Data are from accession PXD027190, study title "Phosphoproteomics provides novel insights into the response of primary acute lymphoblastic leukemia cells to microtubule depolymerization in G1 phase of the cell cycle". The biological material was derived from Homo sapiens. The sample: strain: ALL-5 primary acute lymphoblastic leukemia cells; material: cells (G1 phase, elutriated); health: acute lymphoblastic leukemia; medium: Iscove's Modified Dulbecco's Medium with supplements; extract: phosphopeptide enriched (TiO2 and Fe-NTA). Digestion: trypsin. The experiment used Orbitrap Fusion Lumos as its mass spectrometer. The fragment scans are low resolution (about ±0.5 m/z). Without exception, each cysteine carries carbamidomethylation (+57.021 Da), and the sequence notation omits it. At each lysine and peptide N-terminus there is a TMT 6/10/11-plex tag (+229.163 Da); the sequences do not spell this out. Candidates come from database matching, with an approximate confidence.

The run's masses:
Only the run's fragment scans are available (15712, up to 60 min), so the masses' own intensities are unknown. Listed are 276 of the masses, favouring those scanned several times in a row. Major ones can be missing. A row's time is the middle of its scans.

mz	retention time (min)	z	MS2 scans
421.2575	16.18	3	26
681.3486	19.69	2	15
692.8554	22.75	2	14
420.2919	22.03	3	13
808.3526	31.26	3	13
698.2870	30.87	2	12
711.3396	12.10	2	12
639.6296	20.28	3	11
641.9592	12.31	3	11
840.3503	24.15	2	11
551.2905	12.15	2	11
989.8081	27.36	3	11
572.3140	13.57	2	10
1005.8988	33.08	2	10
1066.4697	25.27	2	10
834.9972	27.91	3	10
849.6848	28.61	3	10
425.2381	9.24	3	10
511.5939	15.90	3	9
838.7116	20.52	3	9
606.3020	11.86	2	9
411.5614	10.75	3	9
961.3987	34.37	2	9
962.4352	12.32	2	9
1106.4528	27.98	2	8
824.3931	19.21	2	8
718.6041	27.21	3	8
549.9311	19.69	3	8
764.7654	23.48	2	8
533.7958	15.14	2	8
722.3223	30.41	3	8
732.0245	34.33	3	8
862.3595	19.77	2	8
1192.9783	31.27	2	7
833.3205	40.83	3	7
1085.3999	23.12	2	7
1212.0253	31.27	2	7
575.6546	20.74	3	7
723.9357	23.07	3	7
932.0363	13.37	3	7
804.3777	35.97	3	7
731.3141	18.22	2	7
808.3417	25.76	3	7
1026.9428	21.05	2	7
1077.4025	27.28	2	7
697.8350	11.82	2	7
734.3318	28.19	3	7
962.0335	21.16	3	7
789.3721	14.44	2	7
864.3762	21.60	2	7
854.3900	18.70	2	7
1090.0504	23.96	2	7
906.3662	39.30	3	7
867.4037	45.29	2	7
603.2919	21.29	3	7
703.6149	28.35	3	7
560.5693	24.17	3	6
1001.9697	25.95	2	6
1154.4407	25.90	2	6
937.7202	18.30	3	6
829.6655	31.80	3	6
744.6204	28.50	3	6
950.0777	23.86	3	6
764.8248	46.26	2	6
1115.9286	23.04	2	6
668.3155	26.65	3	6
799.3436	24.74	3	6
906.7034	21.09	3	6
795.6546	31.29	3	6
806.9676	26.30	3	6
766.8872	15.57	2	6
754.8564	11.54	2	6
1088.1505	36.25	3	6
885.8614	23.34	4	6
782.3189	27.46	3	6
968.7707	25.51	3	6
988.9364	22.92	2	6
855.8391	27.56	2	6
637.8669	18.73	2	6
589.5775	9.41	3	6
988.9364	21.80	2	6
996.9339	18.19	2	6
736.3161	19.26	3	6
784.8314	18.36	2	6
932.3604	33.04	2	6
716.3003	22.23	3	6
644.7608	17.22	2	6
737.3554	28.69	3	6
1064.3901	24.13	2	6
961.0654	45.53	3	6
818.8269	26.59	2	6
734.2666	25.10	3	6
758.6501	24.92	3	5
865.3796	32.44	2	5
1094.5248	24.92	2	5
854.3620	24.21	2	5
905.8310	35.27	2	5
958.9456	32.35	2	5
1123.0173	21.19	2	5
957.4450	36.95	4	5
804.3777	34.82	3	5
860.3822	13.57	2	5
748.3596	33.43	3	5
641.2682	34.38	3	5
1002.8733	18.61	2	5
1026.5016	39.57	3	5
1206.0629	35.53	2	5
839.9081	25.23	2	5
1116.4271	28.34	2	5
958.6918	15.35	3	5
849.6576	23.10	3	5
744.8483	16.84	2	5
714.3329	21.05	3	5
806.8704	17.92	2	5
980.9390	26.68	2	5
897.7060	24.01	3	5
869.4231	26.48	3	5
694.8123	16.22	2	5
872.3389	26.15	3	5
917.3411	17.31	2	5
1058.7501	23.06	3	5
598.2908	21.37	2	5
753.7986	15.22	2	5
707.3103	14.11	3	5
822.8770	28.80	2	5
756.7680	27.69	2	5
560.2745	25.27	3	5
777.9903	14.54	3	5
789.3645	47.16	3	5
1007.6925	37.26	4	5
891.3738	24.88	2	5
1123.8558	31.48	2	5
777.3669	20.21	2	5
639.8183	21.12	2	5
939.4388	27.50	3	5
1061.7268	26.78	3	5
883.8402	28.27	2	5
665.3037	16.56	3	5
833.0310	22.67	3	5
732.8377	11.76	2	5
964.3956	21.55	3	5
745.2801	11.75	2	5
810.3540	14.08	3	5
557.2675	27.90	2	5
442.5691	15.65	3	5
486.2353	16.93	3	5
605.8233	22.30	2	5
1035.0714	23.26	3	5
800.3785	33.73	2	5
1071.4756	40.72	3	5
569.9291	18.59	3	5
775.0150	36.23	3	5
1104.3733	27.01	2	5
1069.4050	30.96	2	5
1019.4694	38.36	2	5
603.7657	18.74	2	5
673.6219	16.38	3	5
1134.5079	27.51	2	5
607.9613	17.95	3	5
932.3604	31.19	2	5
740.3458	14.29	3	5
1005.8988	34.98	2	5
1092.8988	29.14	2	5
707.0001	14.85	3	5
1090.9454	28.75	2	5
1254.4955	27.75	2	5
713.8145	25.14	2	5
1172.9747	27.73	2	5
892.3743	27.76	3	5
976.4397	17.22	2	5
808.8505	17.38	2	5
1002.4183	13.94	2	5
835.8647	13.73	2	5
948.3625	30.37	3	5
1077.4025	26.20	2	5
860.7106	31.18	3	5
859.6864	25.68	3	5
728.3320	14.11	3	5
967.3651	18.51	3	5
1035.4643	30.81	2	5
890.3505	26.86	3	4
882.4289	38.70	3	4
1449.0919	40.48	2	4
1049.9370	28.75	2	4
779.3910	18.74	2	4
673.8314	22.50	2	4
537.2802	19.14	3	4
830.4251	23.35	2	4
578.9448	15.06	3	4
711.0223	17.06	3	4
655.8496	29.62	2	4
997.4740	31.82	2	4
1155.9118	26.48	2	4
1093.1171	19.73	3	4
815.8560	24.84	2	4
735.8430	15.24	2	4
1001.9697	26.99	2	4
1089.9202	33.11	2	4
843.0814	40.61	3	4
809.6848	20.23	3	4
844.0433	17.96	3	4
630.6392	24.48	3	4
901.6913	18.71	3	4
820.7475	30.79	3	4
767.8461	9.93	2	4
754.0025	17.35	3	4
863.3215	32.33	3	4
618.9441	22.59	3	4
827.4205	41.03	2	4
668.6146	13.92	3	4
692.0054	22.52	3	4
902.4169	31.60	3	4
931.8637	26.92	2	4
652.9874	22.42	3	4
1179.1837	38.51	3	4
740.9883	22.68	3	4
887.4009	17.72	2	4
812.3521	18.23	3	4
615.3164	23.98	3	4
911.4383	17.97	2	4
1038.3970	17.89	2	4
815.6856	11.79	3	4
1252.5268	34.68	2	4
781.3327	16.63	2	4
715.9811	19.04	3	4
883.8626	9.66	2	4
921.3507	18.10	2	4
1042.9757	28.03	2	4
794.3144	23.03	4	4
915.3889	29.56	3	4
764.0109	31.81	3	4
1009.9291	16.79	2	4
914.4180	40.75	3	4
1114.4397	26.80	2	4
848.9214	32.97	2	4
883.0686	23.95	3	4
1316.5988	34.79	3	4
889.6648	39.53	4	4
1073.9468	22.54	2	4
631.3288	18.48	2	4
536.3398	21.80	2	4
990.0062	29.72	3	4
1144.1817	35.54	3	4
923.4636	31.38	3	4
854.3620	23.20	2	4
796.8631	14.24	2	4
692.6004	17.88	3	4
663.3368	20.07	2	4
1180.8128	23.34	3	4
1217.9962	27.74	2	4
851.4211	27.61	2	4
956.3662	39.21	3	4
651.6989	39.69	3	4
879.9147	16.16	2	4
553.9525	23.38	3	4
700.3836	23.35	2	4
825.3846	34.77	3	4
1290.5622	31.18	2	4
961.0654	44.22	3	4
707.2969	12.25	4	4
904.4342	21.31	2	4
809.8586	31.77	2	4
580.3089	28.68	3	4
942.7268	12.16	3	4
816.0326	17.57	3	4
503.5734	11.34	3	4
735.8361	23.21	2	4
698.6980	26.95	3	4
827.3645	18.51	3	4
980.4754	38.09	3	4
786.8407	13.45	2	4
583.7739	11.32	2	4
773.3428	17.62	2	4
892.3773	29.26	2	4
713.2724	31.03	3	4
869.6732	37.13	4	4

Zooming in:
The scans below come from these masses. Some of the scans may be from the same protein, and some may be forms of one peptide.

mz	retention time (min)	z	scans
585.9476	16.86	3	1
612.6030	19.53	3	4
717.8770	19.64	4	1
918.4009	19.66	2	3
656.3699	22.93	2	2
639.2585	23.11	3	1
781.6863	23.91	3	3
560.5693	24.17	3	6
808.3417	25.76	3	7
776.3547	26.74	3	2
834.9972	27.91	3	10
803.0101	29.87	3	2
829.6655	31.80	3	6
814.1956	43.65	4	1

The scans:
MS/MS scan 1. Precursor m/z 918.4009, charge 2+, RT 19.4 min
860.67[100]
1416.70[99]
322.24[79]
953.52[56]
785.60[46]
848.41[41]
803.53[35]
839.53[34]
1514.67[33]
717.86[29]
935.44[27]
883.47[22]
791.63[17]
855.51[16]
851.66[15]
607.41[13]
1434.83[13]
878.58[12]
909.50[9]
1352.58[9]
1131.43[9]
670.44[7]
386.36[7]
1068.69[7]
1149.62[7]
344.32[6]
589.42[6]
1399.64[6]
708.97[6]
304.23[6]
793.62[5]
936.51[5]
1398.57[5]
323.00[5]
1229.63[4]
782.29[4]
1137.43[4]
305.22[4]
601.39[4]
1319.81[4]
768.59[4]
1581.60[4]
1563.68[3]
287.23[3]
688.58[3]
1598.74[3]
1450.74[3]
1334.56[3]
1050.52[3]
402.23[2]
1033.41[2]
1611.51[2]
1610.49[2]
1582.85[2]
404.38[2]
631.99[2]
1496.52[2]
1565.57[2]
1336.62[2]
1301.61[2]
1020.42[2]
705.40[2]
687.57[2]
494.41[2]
What it could be:
  RSQS[Phospho]DCGELGDFR (95%)
  RS[Phospho]QSDCGELGDFR (5%)
The peaks do not settle the modification site.
Fragment ions, assuming the first:
mz,ion
304.23,y2-H2O
322.24,y2
386.36,b1
494.41,y4
589.42,y5-H2O
601.39,b3
607.41,y5
670.44,b4-H3PO4
708.97,b11-H3PO4++
768.59,b4
785.60,b5-H3PO4
855.51,a5
883.47,b5
909.50,precursor-H2O++
935.44,y8-H2O
953.52,y8
1050.52,y9-H2O
1137.43,y10-H3PO4
1229.63,b8
1301.61,b10-H3PO4
1352.58,y12-H3PO4
1399.64,b10
1416.70,b11-H3PO4
1450.74,y12
1514.67,b11
1563.68,b12-H3PO4

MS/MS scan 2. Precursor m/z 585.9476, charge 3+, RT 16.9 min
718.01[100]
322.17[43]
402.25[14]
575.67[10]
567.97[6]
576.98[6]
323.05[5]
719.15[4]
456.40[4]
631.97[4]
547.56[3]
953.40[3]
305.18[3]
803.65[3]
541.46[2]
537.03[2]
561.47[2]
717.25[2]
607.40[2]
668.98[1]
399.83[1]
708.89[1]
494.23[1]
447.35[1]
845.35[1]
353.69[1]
Relative to scan 1, this peptide measures about 79.97 Da lighter. The peaks in common include scan 1's y2, y4 and y8.
What it could be:
  RSQSDCGELGDFR (90%)
Fragment ions:
mz,ion
305.18,y2-NH3
322.17,y2
402.25,b5++
456.40,b2-NH3
494.23,y4
575.67,b8++
631.97,b9++
718.01,b11++
953.40,y8

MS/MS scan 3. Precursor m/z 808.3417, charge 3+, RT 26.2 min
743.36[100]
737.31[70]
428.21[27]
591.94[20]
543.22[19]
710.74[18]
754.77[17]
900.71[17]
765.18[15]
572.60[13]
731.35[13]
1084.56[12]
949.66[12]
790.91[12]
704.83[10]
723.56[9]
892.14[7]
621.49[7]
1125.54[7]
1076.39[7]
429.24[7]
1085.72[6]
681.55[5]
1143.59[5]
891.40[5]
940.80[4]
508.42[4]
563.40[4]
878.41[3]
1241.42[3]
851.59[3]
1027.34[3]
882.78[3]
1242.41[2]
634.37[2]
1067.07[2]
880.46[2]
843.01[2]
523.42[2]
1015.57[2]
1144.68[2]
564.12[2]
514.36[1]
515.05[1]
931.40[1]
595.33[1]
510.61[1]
What it could be:
  AM[Oxidation]VSPFHS[Phospho]PPS[Phospho]TPSS[Phospho]PGVR (50%)
  AM[Oxidation]VSPFHS[Phospho]PPST[Phospho]PSS[Phospho]PGVR (20%)
  AM[Oxidation]VSPFHS[Phospho]PPS[Phospho]T[Phospho]PSSPGVR (10%)
  AM[Oxidation]VSPFHS[Phospho]PPS[Phospho]TPS[Phospho]SPGVR (10%)
The peaks do not settle the modification site.
Fragment ions, assuming the first:
mz,ion
428.21,y4
429.24,y4 isotope
508.42,b7++
543.22,b8-H3PO4++
572.60,y10++ or y11-H3PO4++
595.33,y5
621.49,y11++
634.37,b4
681.55,y7-H3PO4
704.83,y12++
723.56,b11-H3PO4++
731.35,b5
878.41,b6
880.46,y8
949.66,b15-H3PO4++
1015.57,b7
1076.39,b18-H3PO4++
1084.56,b8-H3PO4
1085.72,b8-H3PO4 isotope
1143.59,y11-H3PO4
1144.68,y11-H3PO4 isotope
1241.42,y11
1242.41,y11 isotope

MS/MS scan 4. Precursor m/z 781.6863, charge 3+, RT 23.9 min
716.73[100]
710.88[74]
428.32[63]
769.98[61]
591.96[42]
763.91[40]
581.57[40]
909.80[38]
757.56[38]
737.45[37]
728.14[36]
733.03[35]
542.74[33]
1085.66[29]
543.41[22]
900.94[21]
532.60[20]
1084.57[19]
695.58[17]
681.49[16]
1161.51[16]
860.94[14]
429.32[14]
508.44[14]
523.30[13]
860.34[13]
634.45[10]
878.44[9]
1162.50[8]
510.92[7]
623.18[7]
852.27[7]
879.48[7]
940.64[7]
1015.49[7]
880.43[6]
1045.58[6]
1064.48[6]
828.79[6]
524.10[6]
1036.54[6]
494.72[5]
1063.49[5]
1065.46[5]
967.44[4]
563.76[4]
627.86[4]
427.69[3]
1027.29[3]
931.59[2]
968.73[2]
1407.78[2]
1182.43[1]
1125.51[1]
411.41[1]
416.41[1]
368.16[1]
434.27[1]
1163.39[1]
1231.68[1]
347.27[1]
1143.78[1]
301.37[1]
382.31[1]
What it could be:
  AM[Oxidation]VSPFHS[Phospho]PPSTPSS[Phospho]PGVR (80%)
  AM[Oxidation]VSPFHS[Phospho]PPSTPS[Phospho]SPGVR (10%)
The peaks do not settle the modification site.
Fragment ions, assuming the first:
mz,ion
428.32,y4
429.32,y4 isotope
508.44,b7++
542.74,b8-H3PO4++
581.57,y11++
591.96,b8++
634.45,b4
681.49,y7-H3PO4
860.34,b6-H2O
878.44,b6
909.80,b15-H3PO4++
967.44,y9
1015.49,b7
1063.49,y11-H3PO4
1064.48,y10
1065.46,y10 isotope
1084.57,b8-H3PO4
1161.51,y11
1162.50,y11 isotope

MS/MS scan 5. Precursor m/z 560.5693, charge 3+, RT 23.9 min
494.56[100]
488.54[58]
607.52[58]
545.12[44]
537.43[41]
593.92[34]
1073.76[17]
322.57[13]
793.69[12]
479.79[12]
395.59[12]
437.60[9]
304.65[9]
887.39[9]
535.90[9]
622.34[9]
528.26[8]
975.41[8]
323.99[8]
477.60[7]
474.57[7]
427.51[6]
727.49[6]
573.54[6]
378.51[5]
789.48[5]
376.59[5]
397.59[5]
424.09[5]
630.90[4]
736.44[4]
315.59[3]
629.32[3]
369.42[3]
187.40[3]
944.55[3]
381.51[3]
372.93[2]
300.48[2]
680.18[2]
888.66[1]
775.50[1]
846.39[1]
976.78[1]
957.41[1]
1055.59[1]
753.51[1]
Compared with scan 1, the neutral mass is about 156.10 Da lighter. Shared peaks include scan 1's y2, y4 and y5. Shifted by that mass: scan 1's b5 to 727.49 (b4 here), b8 to 1073.76 (b7 here).
What it could be:
  S[Phospho]QSDCGELGDFR (50%)
  SQS[Phospho]DCGELGDFR (50%)
The peaks do not settle the modification site.
Fragment ions, assuming the first:
mz,ion
304.65,y5++ or y2-H2O
322.57,y2
395.59,b5-H3PO4++
424.09,b6-H3PO4++
427.51,b2-H3PO4
437.60,y3
488.54,b7-H3PO4++
494.56,y4
528.26,precursor-H3PO4+++
537.43,b7++
545.12,b8-H3PO4++
573.54,b9-H3PO4++
593.92,b8++
607.52,y5
622.34,b9++
727.49,b4
736.44,y6
789.48,b5-H3PO4
793.69,y7
887.39,b5
944.55,b6
1073.76,b7

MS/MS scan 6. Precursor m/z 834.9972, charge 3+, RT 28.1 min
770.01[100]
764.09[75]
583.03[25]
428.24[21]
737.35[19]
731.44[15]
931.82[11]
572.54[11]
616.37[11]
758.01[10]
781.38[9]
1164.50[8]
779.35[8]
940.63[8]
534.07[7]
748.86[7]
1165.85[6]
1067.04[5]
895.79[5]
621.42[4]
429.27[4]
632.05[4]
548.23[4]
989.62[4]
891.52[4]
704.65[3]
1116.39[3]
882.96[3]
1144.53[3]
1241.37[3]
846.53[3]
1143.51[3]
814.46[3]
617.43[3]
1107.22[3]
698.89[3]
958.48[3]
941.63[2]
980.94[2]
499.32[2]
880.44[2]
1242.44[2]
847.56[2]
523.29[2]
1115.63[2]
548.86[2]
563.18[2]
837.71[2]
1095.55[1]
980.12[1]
What it could be:
  AM[Oxidation]VS[Phospho]PFHS[Phospho]PPS[Phospho]TPSS[Phospho]PGVR (45%)
  AM[Oxidation]VS[Phospho]PFHS[Phospho]PPST[Phospho]PSS[Phospho]PGVR (35%)
  AM[Oxidation]VS[Phospho]PFHS[Phospho]PPS[Phospho]TPS[Phospho]SPGVR (5%)
  AM[Oxidation]VS[Phospho]PFHS[Phospho]PPST[Phospho]PS[Phospho]SPGVR (5%)
The peaks do not settle the modification site.
Fragment ions, assuming the first:
mz,ion
428.24,y4
429.27,y4 isotope
499.32,b7-H3PO4++
548.23,b7++
572.54,y11-H3PO4++ or y10++
583.03,b8-H3PO4++
616.37,b4-H3PO4
617.43,b4-H3PO4 isotope
621.42,y11++
704.65,y12++
779.35,y7
846.53,y15-H3PO4++
880.44,y8
958.48,b6
989.62,b15-H3PO4++
1095.55,b7
1143.51,y11-H3PO4
1144.53,y10
1164.50,b8-H3PO4
1241.37,y11
1242.44,y11 isotope

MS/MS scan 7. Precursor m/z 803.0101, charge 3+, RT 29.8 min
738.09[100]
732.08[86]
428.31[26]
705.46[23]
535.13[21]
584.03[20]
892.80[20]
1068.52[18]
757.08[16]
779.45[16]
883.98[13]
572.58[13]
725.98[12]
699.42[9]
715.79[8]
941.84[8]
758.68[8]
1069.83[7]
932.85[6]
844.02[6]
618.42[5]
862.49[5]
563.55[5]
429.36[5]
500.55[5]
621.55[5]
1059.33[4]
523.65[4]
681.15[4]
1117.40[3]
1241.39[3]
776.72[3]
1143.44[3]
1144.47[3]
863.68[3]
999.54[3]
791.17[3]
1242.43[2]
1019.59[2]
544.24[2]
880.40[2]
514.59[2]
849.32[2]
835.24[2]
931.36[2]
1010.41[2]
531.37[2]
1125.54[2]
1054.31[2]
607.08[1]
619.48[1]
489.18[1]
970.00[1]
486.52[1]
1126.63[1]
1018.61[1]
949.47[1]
What it could be:
  AMVSPFHS[Phospho]PPS[Phospho]T[Phospho]PSSPGVR (30%)
  AMVSPFHS[Phospho]PPS[Phospho]TPSS[Phospho]PGVR (30%)
  AMVSPFHS[Phospho]PPST[Phospho]PSS[Phospho]PGVR (25%)
  AMVSPFHS[Phospho]PPSTPS[Phospho]S[Phospho]PGVR (5%)
The peaks do not settle the modification site.
Fragment ions, assuming the first:
mz,ion
428.31,y4
429.36,y4 isotope
500.55,b7++
531.37,b3
535.13,b8-H3PO4++
572.58,y11-H3PO4++ or y10++
584.03,b8++
618.42,b4
619.48,b4 isotope
621.55,y11++
681.15,b10++
699.42,y7
715.79,b11-H3PO4++
862.49,b6
863.68,b6 isotope
949.47,y9-H3PO4
999.54,b7
1241.39,y11
1242.43,y11 isotope

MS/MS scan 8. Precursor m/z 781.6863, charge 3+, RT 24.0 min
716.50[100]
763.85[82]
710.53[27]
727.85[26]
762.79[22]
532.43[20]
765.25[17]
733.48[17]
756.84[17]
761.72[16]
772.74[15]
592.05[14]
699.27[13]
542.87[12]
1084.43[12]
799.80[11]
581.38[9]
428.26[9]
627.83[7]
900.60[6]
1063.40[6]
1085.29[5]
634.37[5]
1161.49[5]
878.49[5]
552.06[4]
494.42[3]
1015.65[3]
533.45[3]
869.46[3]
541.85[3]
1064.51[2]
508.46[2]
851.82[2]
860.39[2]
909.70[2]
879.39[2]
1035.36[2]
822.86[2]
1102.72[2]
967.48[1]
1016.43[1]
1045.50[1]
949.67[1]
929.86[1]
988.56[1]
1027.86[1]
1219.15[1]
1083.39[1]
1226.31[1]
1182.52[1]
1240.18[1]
What it could be:
  AM[Oxidation]VSPFHS[Phospho]PPST[Phospho]PSSPGVR (55%)
  AM[Oxidation]VSPFHS[Phospho]PPS[Phospho]TPSSPGVR (25%)
  AM[Oxidation]VSPFHS[Phospho]PPSTPSS[Phospho]PGVR (15%)
The peaks do not settle the modification site.
Fragment ions, assuming the first:
mz,ion
428.26,y4
508.46,b7++
532.43,y11-H3PO4++ or y14-H2O+++
542.87,b8-H3PO4++
581.38,y11++
592.05,b8++
634.37,b4
699.27,y7
733.48,y13++
869.46,y9-H3PO4
878.49,b6
879.39,b6 isotope
1015.65,b7
1161.49,y11

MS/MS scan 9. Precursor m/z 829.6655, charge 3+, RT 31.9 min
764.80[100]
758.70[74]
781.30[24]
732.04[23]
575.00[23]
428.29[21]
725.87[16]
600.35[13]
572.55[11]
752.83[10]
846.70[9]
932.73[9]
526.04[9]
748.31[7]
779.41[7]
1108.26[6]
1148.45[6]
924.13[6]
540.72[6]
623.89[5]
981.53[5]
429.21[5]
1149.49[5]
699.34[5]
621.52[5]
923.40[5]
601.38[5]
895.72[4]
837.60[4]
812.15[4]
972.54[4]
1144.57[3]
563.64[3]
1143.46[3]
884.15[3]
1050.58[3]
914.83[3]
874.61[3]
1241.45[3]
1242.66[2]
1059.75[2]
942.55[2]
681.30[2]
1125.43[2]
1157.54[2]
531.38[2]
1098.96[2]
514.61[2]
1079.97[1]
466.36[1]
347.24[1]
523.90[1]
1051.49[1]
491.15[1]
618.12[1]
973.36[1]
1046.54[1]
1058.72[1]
What it could be:
  AMVS[Phospho]PFHS[Phospho]PPST[Phospho]PSS[Phospho]PGVR (60%)
  AMVS[Phospho]PFHS[Phospho]PPS[Phospho]TPSS[Phospho]PGVR (15%)
  AMVS[Phospho]PFHS[Phospho]PPS[Phospho]T[Phospho]PSSPGVR (10%)
  AMVS[Phospho]PFHS[Phospho]PPST[Phospho]PS[Phospho]SPGVR (10%)
The peaks do not settle the modification site.
Fragment ions, assuming the first:
mz,ion
428.29,y4
429.21,y4 isotope
572.55,y11-H3PO4++ or y10++
575.00,b8-H3PO4++
600.35,b4-H3PO4
601.38,b4-H3PO4 isotope
621.52,y11++
764.80,b11++
779.41,y7
846.70,y14++ or y15-H3PO4++
1046.54,y10-H3PO4
1108.26,b18-H3PO4++
1143.46,y11-H3PO4
1144.57,y10
1241.45,y11

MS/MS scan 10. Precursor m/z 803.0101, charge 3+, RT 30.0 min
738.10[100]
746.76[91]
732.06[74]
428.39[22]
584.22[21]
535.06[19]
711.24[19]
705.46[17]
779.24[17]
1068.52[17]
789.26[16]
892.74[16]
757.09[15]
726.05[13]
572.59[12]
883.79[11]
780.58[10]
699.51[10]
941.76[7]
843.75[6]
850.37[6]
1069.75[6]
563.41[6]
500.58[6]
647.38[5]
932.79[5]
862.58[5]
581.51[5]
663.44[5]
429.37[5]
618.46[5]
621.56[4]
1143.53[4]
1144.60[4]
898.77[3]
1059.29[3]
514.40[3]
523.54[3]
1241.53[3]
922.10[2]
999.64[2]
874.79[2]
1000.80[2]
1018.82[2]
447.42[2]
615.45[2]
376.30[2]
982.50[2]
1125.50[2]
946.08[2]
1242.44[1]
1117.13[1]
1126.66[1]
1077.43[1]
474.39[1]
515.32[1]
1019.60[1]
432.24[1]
What it could be:
  AMVSPFHS[Phospho]PPS[Phospho]T[Phospho]PSSPGVR (40%)
  AMVSPFHS[Phospho]PPST[Phospho]PSS[Phospho]PGVR (25%)
  AMVSPFHS[Phospho]PPST[Phospho]PS[Phospho]SPGVR (20%)
  AMVSPFHS[Phospho]PPS[Phospho]TPSS[Phospho]PGVR (5%)
The peaks do not settle the modification site.
Fragment ions, assuming the first:
mz,ion
428.39,y4
429.37,y4 isotope
535.06,b8-H3PO4++
572.59,y10++ or y11-H3PO4++
584.22,y6-H2O or b8++
618.46,b4
621.56,y11++
699.51,y7
862.58,b6
941.76,b15-H3PO4++
999.64,b7
1018.82,b17-H3PO4++
1068.52,b8-H3PO4
1143.53,y11-H3PO4
1241.53,y11
1242.44,y11 isotope

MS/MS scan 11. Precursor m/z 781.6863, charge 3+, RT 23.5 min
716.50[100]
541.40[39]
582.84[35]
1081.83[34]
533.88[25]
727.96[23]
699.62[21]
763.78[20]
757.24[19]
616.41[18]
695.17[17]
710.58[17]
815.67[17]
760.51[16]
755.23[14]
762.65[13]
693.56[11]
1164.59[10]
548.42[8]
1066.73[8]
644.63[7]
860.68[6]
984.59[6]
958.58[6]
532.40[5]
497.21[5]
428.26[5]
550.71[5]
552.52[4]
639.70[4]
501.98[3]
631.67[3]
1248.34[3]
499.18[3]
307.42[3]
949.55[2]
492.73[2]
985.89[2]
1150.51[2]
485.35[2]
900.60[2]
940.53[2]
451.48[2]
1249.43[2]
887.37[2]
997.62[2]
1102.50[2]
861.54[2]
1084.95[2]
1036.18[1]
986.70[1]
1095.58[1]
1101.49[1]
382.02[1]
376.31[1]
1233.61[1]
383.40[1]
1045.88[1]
What it could be:
  AM[Oxidation]VS[Phospho]PFHS[Phospho]PPSTPSSPGVR (99%)
Fragment ions:
mz,ion
428.26,y4
532.40,y11-H2O++
541.40,y11++
548.42,b7++
582.84,b8-H3PO4++
631.67,b9-H3PO4++
644.63,y13-H3PO4++
693.56,y13++
699.62,y7
763.78,b11-H2O++
815.67,y15++
860.68,b6-H3PO4
861.54,b6-H3PO4 isotope
940.53,b6-H2O
949.55,b15-H2O++
984.59,y10
1081.83,y11
1164.59,b8-H3PO4

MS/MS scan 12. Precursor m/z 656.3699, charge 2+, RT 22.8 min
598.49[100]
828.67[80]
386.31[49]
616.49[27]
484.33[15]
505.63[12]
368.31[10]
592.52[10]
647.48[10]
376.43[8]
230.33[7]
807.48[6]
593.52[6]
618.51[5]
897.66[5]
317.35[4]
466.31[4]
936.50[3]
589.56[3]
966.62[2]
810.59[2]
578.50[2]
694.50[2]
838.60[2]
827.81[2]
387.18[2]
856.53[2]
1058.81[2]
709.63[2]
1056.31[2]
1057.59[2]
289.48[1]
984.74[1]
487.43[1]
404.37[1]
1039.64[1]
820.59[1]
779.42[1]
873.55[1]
What it could be:
  SS[Phospho]PLIEK (98%)
Fragment ions:
mz,ion
317.35,b1
376.43,y1
386.31,b2-H3PO4
387.18,b2-H3PO4 isotope
466.31,b2-H2O
484.33,b2
505.63,y2
618.51,y3
647.48,precursor-H2O++
694.50,b4
709.63,b5-H3PO4
807.48,b5
810.59,y5-H2O
828.67,y5
838.60,b6-H3PO4
897.66,y6-H3PO4
936.50,b6

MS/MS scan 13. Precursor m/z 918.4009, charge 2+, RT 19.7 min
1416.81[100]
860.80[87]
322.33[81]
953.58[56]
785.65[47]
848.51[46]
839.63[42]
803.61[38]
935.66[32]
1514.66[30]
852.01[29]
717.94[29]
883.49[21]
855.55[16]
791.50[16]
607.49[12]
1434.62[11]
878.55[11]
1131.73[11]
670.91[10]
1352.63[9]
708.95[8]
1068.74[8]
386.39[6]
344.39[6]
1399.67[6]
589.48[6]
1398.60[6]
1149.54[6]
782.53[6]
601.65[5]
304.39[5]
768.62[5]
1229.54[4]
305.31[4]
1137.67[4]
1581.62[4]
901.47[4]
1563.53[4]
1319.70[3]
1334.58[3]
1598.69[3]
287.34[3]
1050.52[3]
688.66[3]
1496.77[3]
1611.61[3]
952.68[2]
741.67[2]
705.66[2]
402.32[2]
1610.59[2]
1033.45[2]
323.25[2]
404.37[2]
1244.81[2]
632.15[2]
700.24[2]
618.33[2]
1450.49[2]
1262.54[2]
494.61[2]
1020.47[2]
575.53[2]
The same precursor as scan 1 and at about the same time. The peaks in common include scan 1's b4, b5, b8, b10, b11, y2, y5 and y8.
What it could be:
  RSQS[Phospho]DCGELGDFR (85%)
  RS[Phospho]QSDCGELGDFR (10%)
The peaks do not settle the modification site.
Fragment ions, assuming the first:
mz,ion
304.39,y2-H2O
322.33,y2
386.39,b1
589.48,y5-H2O
607.49,y5
708.95,b11-H3PO4++
768.62,b4
782.53,b12-H3PO4++
785.65,b5-H3PO4
855.55,a5
883.49,b5
953.58,y8
1050.52,y9-H2O
1131.73,b8-H3PO4
1137.67,y10-H3PO4
1229.54,b8
1244.81,b9-H3PO4
1352.63,y12-H3PO4
1399.67,b10
1416.81,b11-H3PO4
1496.77,b11-H2O
1514.66,b11

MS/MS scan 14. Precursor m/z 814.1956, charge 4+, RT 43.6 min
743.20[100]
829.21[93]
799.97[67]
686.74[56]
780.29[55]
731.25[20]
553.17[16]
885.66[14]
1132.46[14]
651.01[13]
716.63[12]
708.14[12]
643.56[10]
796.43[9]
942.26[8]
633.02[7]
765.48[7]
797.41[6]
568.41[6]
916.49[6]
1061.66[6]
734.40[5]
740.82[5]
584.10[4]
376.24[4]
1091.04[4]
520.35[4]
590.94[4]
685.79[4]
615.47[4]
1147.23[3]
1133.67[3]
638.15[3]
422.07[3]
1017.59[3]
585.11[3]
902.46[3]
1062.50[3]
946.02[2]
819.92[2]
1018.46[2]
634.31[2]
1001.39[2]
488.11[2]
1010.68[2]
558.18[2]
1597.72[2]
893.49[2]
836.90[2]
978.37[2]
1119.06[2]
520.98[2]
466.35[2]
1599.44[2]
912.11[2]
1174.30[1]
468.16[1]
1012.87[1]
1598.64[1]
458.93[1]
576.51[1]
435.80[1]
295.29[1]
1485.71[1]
What it could be:
  LQANLTFDPAALLPGAS[Phospho]PKS[Phospho]PGLK (99%)
Fragment ions:
mz,ion
376.24,y1
584.10,y7-H3PO4++
590.94,y12+++
633.02,y7++
643.56,y4
651.01,b10++
686.74,b11++
708.14,y16+++
716.63,y8++
731.25,y10-H3PO4++
743.20,b12++
780.29,y10++ or y11-H3PO4++
796.43,y19-H3PO4+++
829.21,y19+++ or y11++
885.66,y12++
942.26,y13++
1017.59,b7
1018.46,b7 isotope
1061.66,y16++
1132.46,b8

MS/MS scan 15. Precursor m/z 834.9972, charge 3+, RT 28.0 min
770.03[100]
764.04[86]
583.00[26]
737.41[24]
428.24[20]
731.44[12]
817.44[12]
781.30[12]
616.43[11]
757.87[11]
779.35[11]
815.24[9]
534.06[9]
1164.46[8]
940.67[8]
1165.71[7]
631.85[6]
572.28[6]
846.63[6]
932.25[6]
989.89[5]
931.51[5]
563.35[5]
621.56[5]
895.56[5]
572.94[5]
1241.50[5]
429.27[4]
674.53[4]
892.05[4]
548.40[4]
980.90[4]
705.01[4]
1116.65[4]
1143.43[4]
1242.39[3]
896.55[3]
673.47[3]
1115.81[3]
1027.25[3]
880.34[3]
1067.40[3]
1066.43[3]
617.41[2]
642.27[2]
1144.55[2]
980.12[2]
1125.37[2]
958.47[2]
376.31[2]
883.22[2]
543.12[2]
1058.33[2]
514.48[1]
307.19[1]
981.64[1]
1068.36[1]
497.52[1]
What it could be:
  AM[Oxidation]VS[Phospho]PFHS[Phospho]PPS[Phospho]TPSS[Phospho]PGVR (45%)
  AM[Oxidation]VS[Phospho]PFHS[Phospho]PPST[Phospho]PSS[Phospho]PGVR (40%)
  AM[Oxidation]VS[Phospho]PFHS[Phospho]PPS[Phospho]TPS[Phospho]SPGVR (5%)
  AM[Oxidation]VS[Phospho]PFHS[Phospho]PPST[Phospho]PS[Phospho]SPGVR (5%)
The peaks do not settle the modification site.
Fragment ions, assuming the first:
mz,ion
428.24,y4
429.27,y4 isotope
548.40,b7++
572.28,y11-H3PO4++
583.00,b8-H3PO4++
616.43,b4-H3PO4
617.41,b4-H3PO4 isotope
705.01,y12++
779.35,y7
880.34,y8
895.56,y15++
958.47,b6
1066.43,b17-H3PO4++
1143.43,y11-H3PO4
1164.46,b8-H3PO4
1241.50,y11
1242.39,y11 isotope

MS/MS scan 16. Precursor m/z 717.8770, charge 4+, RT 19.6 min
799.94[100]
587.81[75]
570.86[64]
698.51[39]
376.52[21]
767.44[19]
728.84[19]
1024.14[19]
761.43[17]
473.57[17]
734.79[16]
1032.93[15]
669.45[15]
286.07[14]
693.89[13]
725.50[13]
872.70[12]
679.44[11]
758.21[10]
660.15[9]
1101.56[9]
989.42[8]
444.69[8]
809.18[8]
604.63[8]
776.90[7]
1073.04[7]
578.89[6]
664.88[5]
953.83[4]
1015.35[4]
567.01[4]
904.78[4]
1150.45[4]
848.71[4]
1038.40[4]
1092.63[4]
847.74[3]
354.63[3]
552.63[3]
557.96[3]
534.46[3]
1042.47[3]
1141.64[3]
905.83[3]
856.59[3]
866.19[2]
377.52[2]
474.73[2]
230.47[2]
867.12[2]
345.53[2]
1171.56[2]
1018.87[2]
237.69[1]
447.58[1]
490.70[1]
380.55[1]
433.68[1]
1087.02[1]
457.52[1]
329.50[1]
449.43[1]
What it could be:
  VDLGQNGEEKS[Phospho]PPNASHPPK (85%)
  VDLGQNGEEKSPPNAS[Phospho]HPPK (10%)
The peaks do not settle the modification site.
Fragment ions, assuming the first:
mz,ion
286.07,y3++
329.50,b1
354.63,y4++
376.52,y1
377.52,y1 isotope
444.69,b2
473.57,y2
474.73,y2 isotope
552.63,y3-H2O
567.01,y11+++
570.86,y3
587.81,y9++
734.79,b17-H3PO4+++
856.59,b6
953.83,b14-H3PO4++
989.42,b15-H3PO4++
1015.35,y15-H3PO4++
1032.93,b16-H3PO4++
1038.40,b15++
1101.56,b17-H3PO4++

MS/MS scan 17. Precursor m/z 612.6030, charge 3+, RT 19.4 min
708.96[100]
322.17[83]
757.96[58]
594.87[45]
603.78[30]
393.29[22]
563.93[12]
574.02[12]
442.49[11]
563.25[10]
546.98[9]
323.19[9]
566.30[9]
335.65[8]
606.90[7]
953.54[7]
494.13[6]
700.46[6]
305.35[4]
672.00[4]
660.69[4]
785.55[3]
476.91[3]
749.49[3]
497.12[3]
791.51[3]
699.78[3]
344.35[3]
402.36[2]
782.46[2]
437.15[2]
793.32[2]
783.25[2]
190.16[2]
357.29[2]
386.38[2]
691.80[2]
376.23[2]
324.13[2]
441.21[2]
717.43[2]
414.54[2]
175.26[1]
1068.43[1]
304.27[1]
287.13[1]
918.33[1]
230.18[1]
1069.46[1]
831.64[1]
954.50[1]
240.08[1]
Same neutral mass as scan 1, at another charge and at about the same time. Recurring here: that scan's y2, y4 and y8.
What it could be:
  RSQS[Phospho]DCGELGDFR (55%)
  RS[Phospho]QSDCGELGDFR (45%)
The peaks do not settle the modification site.
Fragment ions, assuming the first:
mz,ion
322.17,y2
335.65,b4-H3PO4++
393.29,b5-H3PO4++
437.15,y3
442.49,b5++
494.13,y4
566.30,b8-H3PO4++
672.00,b9++
700.46,b10++
708.96,b11-H3PO4++
757.96,b11++
782.46,b12-H3PO4++
785.55,b5-H3PO4
793.32,y7
953.54,y8
954.50,y8 isotope
1068.43,y9
1069.46,y9 isotope

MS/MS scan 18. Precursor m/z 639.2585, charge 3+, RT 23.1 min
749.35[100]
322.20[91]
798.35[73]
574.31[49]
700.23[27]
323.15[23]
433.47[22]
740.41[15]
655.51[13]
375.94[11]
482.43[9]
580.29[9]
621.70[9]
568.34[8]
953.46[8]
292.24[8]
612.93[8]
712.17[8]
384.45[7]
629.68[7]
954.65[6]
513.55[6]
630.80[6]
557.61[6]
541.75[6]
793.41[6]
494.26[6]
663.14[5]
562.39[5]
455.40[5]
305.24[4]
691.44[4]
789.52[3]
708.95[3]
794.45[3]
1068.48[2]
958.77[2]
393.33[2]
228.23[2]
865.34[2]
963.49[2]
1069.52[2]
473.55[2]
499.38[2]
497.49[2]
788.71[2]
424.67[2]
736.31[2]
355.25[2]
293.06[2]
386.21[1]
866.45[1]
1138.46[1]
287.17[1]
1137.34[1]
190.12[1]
Compared with scan 1, the neutral mass is about 79.97 Da heavier. Recurring here: scan 1's y2, y4 and y8.
What it could be:
  RS[Phospho]QS[Phospho]DCGELGDFR (99%)
Fragment ions:
mz,ion
228.23,b2-H3PO4++
292.24,b3-H3PO4++
305.24,y2-NH3
322.20,y2
375.94,b4-H3PO4++
433.47,b5-H3PO4++
455.40,b2-H3PO4
482.43,b5++
494.26,y4
513.55,b6-H3PO4++
541.75,b7-H3PO4++
562.39,b6++
655.51,b8++
691.44,b10-H3PO4++
740.41,b10++
793.41,y7
794.45,y7 isotope
865.34,b5-H3PO4
866.45,b5-H3PO4 isotope
953.46,y8
954.65,y8 isotope
1068.48,y9
1069.52,y9 isotope

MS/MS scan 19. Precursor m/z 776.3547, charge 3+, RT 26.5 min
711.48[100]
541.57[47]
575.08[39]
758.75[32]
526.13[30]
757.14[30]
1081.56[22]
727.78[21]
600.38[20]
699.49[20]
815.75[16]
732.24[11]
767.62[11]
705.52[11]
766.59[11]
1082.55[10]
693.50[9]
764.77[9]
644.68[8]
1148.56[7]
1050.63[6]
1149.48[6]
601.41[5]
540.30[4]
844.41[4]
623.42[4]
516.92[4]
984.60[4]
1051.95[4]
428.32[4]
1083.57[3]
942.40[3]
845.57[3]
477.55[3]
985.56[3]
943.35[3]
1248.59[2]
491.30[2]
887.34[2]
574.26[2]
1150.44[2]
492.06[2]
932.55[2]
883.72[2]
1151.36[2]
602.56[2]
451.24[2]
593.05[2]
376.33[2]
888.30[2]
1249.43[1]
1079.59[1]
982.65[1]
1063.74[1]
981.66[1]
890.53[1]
Relative to scan 11, this peptide measures about 15.99 Da lighter. Shared peaks include scan 11's y4, y7, y10, y11, y11++, y13++ and y15++. Shifted by that mass, divided by the ion's charge: scan 11's b7++ to 540.30.
What it could be:
  AMVS[Phospho]PFHS[Phospho]PPSTPSSPGVR (99%)
Fragment ions:
mz,ion
428.32,y4
491.30,b7-H3PO4++
540.30,b7++
541.57,y11++
575.08,b8-H3PO4++
600.38,b4-H3PO4
601.41,b4-H3PO4 isotope
623.42,b9-H3PO4++
644.68,y13-H3PO4++
693.50,y13++
699.49,y7
764.77,b11++
815.75,y15++
844.41,b6-H3PO4
845.57,b6-H3PO4 isotope
887.34,y9
888.30,y9 isotope
942.40,b6
984.60,y10
985.56,y10 isotope
1081.56,y11
1082.55,y11 isotope
1148.56,b8-H3PO4
1149.48,b8-H3PO4 isotope
1248.59,y12
1249.43,y12 isotope

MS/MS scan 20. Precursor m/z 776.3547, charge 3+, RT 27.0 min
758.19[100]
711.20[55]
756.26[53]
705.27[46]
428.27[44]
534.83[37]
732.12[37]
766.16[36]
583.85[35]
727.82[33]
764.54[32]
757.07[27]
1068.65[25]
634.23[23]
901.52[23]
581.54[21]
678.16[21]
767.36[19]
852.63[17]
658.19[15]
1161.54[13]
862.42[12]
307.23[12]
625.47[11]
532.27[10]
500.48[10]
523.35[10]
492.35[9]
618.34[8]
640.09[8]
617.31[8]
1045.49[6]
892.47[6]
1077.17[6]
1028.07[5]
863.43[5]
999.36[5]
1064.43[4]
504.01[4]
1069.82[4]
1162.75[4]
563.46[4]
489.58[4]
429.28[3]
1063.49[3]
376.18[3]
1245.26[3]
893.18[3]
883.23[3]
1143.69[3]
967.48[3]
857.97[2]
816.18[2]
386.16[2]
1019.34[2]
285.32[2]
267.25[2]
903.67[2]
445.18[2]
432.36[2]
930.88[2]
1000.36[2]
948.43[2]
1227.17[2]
What it could be:
  AMVSPFHS[Phospho]PPSTPSS[Phospho]PGVR (30%)
  AMVSPFHS[Phospho]PPS[Phospho]TPSSPGVR (25%)
  AMVSPFHS[Phospho]PPST[Phospho]PSSPGVR (25%)
  AMVSPFHS[Phospho]PPSTPS[Phospho]SPGVR (15%)
The peaks do not settle the modification site.
Fragment ions, assuming the first:
mz,ion
428.27,y4
429.28,y4 isotope
432.36,b2
500.48,b7++
532.27,y11-H3PO4++ or y14-H2O+++
534.83,b8-H3PO4++
581.54,y11++
618.34,b4
758.19,y14-H3PO4++
766.16,b12-H2O++
857.97,b14-H2O++
862.42,b6 or y8-H2O
901.52,b15-H3PO4++
967.48,y9
1028.07,b18-H3PO4++
1063.49,y11-H3PO4
1064.43,y10
1077.17,b18++
1161.54,y11

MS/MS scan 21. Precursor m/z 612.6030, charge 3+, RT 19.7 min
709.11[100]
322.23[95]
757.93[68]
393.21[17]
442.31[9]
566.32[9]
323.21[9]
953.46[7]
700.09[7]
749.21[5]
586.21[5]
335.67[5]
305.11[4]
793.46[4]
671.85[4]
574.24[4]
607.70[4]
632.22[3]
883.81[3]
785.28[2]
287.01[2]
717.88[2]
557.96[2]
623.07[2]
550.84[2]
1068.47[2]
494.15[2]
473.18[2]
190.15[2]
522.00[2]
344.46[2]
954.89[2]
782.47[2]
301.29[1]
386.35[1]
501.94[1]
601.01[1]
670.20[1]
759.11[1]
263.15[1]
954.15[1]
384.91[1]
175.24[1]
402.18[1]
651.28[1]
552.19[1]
Relative to scan 18, the neutral mass is about 79.97 Da lighter. The peaks in common include scan 18's y2, y7, y8 and y9. Moved by the same mass, divided by the ion's charge: scan 18's b5++ to 442.31.
What it could be:
  RSQS[Phospho]DCGELGDFR (75%)
  RS[Phospho]QSDCGELGDFR (25%)
The peaks do not settle the modification site.
Fragment ions, assuming the first:
mz,ion
322.23,y2
335.67,b4-H3PO4++
393.21,b5-H3PO4++
442.31,b5++
566.32,b8-H3PO4++
671.85,b9++
709.11,b11-H3PO4++
757.93,b11++
793.46,y7
953.46,y8
1068.47,y9

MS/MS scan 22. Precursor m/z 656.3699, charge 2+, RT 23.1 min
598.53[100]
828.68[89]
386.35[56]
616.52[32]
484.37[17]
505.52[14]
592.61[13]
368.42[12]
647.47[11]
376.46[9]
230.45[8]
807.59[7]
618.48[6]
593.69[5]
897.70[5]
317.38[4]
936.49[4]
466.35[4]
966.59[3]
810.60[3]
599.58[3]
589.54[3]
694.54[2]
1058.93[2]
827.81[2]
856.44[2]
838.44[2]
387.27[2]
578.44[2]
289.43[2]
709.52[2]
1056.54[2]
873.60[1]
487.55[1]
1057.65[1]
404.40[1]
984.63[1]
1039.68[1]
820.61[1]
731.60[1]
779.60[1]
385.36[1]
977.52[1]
The same precursor as scan 12 and at about the same time. The peaks in common include that scan's b2, b4, b5, b6, y1, y2, y3 and y5.
What it could be:
  SS[Phospho]PLIEK (98%)
Fragment ions:
mz,ion
317.38,b1
376.46,y1
386.35,b2-H3PO4
387.27,b2-H3PO4 isotope
466.35,b2-H2O
484.37,b2
505.52,y2
618.48,y3
647.47,precursor-H2O++
694.54,b4
709.52,b5-H3PO4
807.59,b5
810.60,y5-H2O
828.68,y5
897.70,y6-H3PO4
936.49,b6

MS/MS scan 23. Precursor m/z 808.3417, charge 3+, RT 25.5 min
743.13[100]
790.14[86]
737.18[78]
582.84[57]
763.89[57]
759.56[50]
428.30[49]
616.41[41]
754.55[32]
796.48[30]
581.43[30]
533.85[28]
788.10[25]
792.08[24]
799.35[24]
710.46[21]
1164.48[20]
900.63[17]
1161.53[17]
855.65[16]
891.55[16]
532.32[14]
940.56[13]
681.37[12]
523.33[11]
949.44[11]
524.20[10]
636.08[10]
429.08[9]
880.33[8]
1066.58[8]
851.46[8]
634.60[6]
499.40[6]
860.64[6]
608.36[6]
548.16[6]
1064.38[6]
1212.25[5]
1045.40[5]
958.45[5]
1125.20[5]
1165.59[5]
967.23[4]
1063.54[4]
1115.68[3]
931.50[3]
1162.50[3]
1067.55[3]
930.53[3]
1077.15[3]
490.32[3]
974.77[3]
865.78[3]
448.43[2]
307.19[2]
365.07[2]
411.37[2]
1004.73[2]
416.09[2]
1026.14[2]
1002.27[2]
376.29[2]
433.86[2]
Relative to scan 11, this peptide measures about 79.97 Da heavier. Shared peaks include scan 11's y4. Shifted by that mass, divided by the ion's charge: scan 11's y10 to 1064.38, y11 to 1161.53, y11++ to 581.43, y15++ to 855.65.
What it could be:
  AM[Oxidation]VS[Phospho]PFHS[Phospho]PPSTPSS[Phospho]PGVR (85%)
  AM[Oxidation]VS[Phospho]PFHS[Phospho]PPSTPS[Phospho]SPGVR (10%)
  AM[Oxidation]VS[Phospho]PFHS[Phospho]PPST[Phospho]PSSPGVR (5%)
The peaks do not settle the modification site.
Fragment ions, assuming the first:
mz,ion
428.30,y4
448.43,b2
499.40,b7-H3PO4++
532.32,y11-H3PO4++ or y14-H2O+++
581.43,y11++
582.84,b8-H3PO4++
616.41,b4-H3PO4
681.37,y7-H3PO4
855.65,y15++
865.78,b14-H3PO4++
880.33,y8
940.56,b6-H2O
949.44,b15-H3PO4++ or y9-H2O
958.45,b6
1063.54,y11-H3PO4
1064.38,y10
1125.20,b18++
1161.53,y11
1162.50,y11 isotope
1164.48,b8-H3PO4
1165.59,b8-H3PO4 isotope

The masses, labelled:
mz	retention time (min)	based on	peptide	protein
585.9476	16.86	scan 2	RSQSDCGELGDFR	RCSD1
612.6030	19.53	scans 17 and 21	RSQS[Phospho]DCGELGDFR (site uncertain)	RCSD1
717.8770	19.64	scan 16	VDLGQNGEEKS[Phospho]PPNASHPPK (site uncertain)	RCSD1
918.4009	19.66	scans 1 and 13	RSQS[Phospho]DCGELGDFR (site uncertain)	RCSD1
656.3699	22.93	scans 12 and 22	SS[Phospho]PLIEK	RCSD1 (or a close relative)
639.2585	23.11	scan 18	RS[Phospho]QS[Phospho]DCGELGDFR	RCSD1
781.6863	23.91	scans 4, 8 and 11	AM[Oxidation]VS[Phospho]PFHS[Phospho]PPSTPSSPGVR	RCSD1
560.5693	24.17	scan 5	S[Phospho]QSDCGELGDFR (site uncertain)	RCSD1
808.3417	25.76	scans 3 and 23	AM[Oxidation]VS[Phospho]PFHS[Phospho]PPSTPSS[Phospho]PGVR (site uncertain)	RCSD1
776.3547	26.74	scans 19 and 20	AMVS[Phospho]PFHS[Phospho]PPSTPSSPGVR	RCSD1
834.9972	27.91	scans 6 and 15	AM[Oxidation]VS[Phospho]PFHS[Phospho]PPS[Phospho]TPSS[Phospho]PGVR (site uncertain)	RCSD1
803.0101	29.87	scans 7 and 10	AMVSPFHS[Phospho]PPS[Phospho]T[Phospho]PSSPGVR (site uncertain)	RCSD1
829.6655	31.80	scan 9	AMVS[Phospho]PFHS[Phospho]PPST[Phospho]PSS[Phospho]PGVR (site uncertain)	RCSD1
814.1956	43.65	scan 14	LQANLTFDPAALLPGAS[Phospho]PKS[Phospho]PGLK	RCSD1

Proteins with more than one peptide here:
- Scans 1, 2, 3, 4, 5, 6, 7, 8, 9, 10, 11, 12, 13, 14, 15, 16, 17, 18, 19, 20, 21, 22 and 23: 6 peptides of CapZ-interacting protein (RCSD1, Q6JBY9). These scans cover residues 58-77, 82-131 and 176-188 of its 416 residues. 1 of the peptides could also come from a close relative.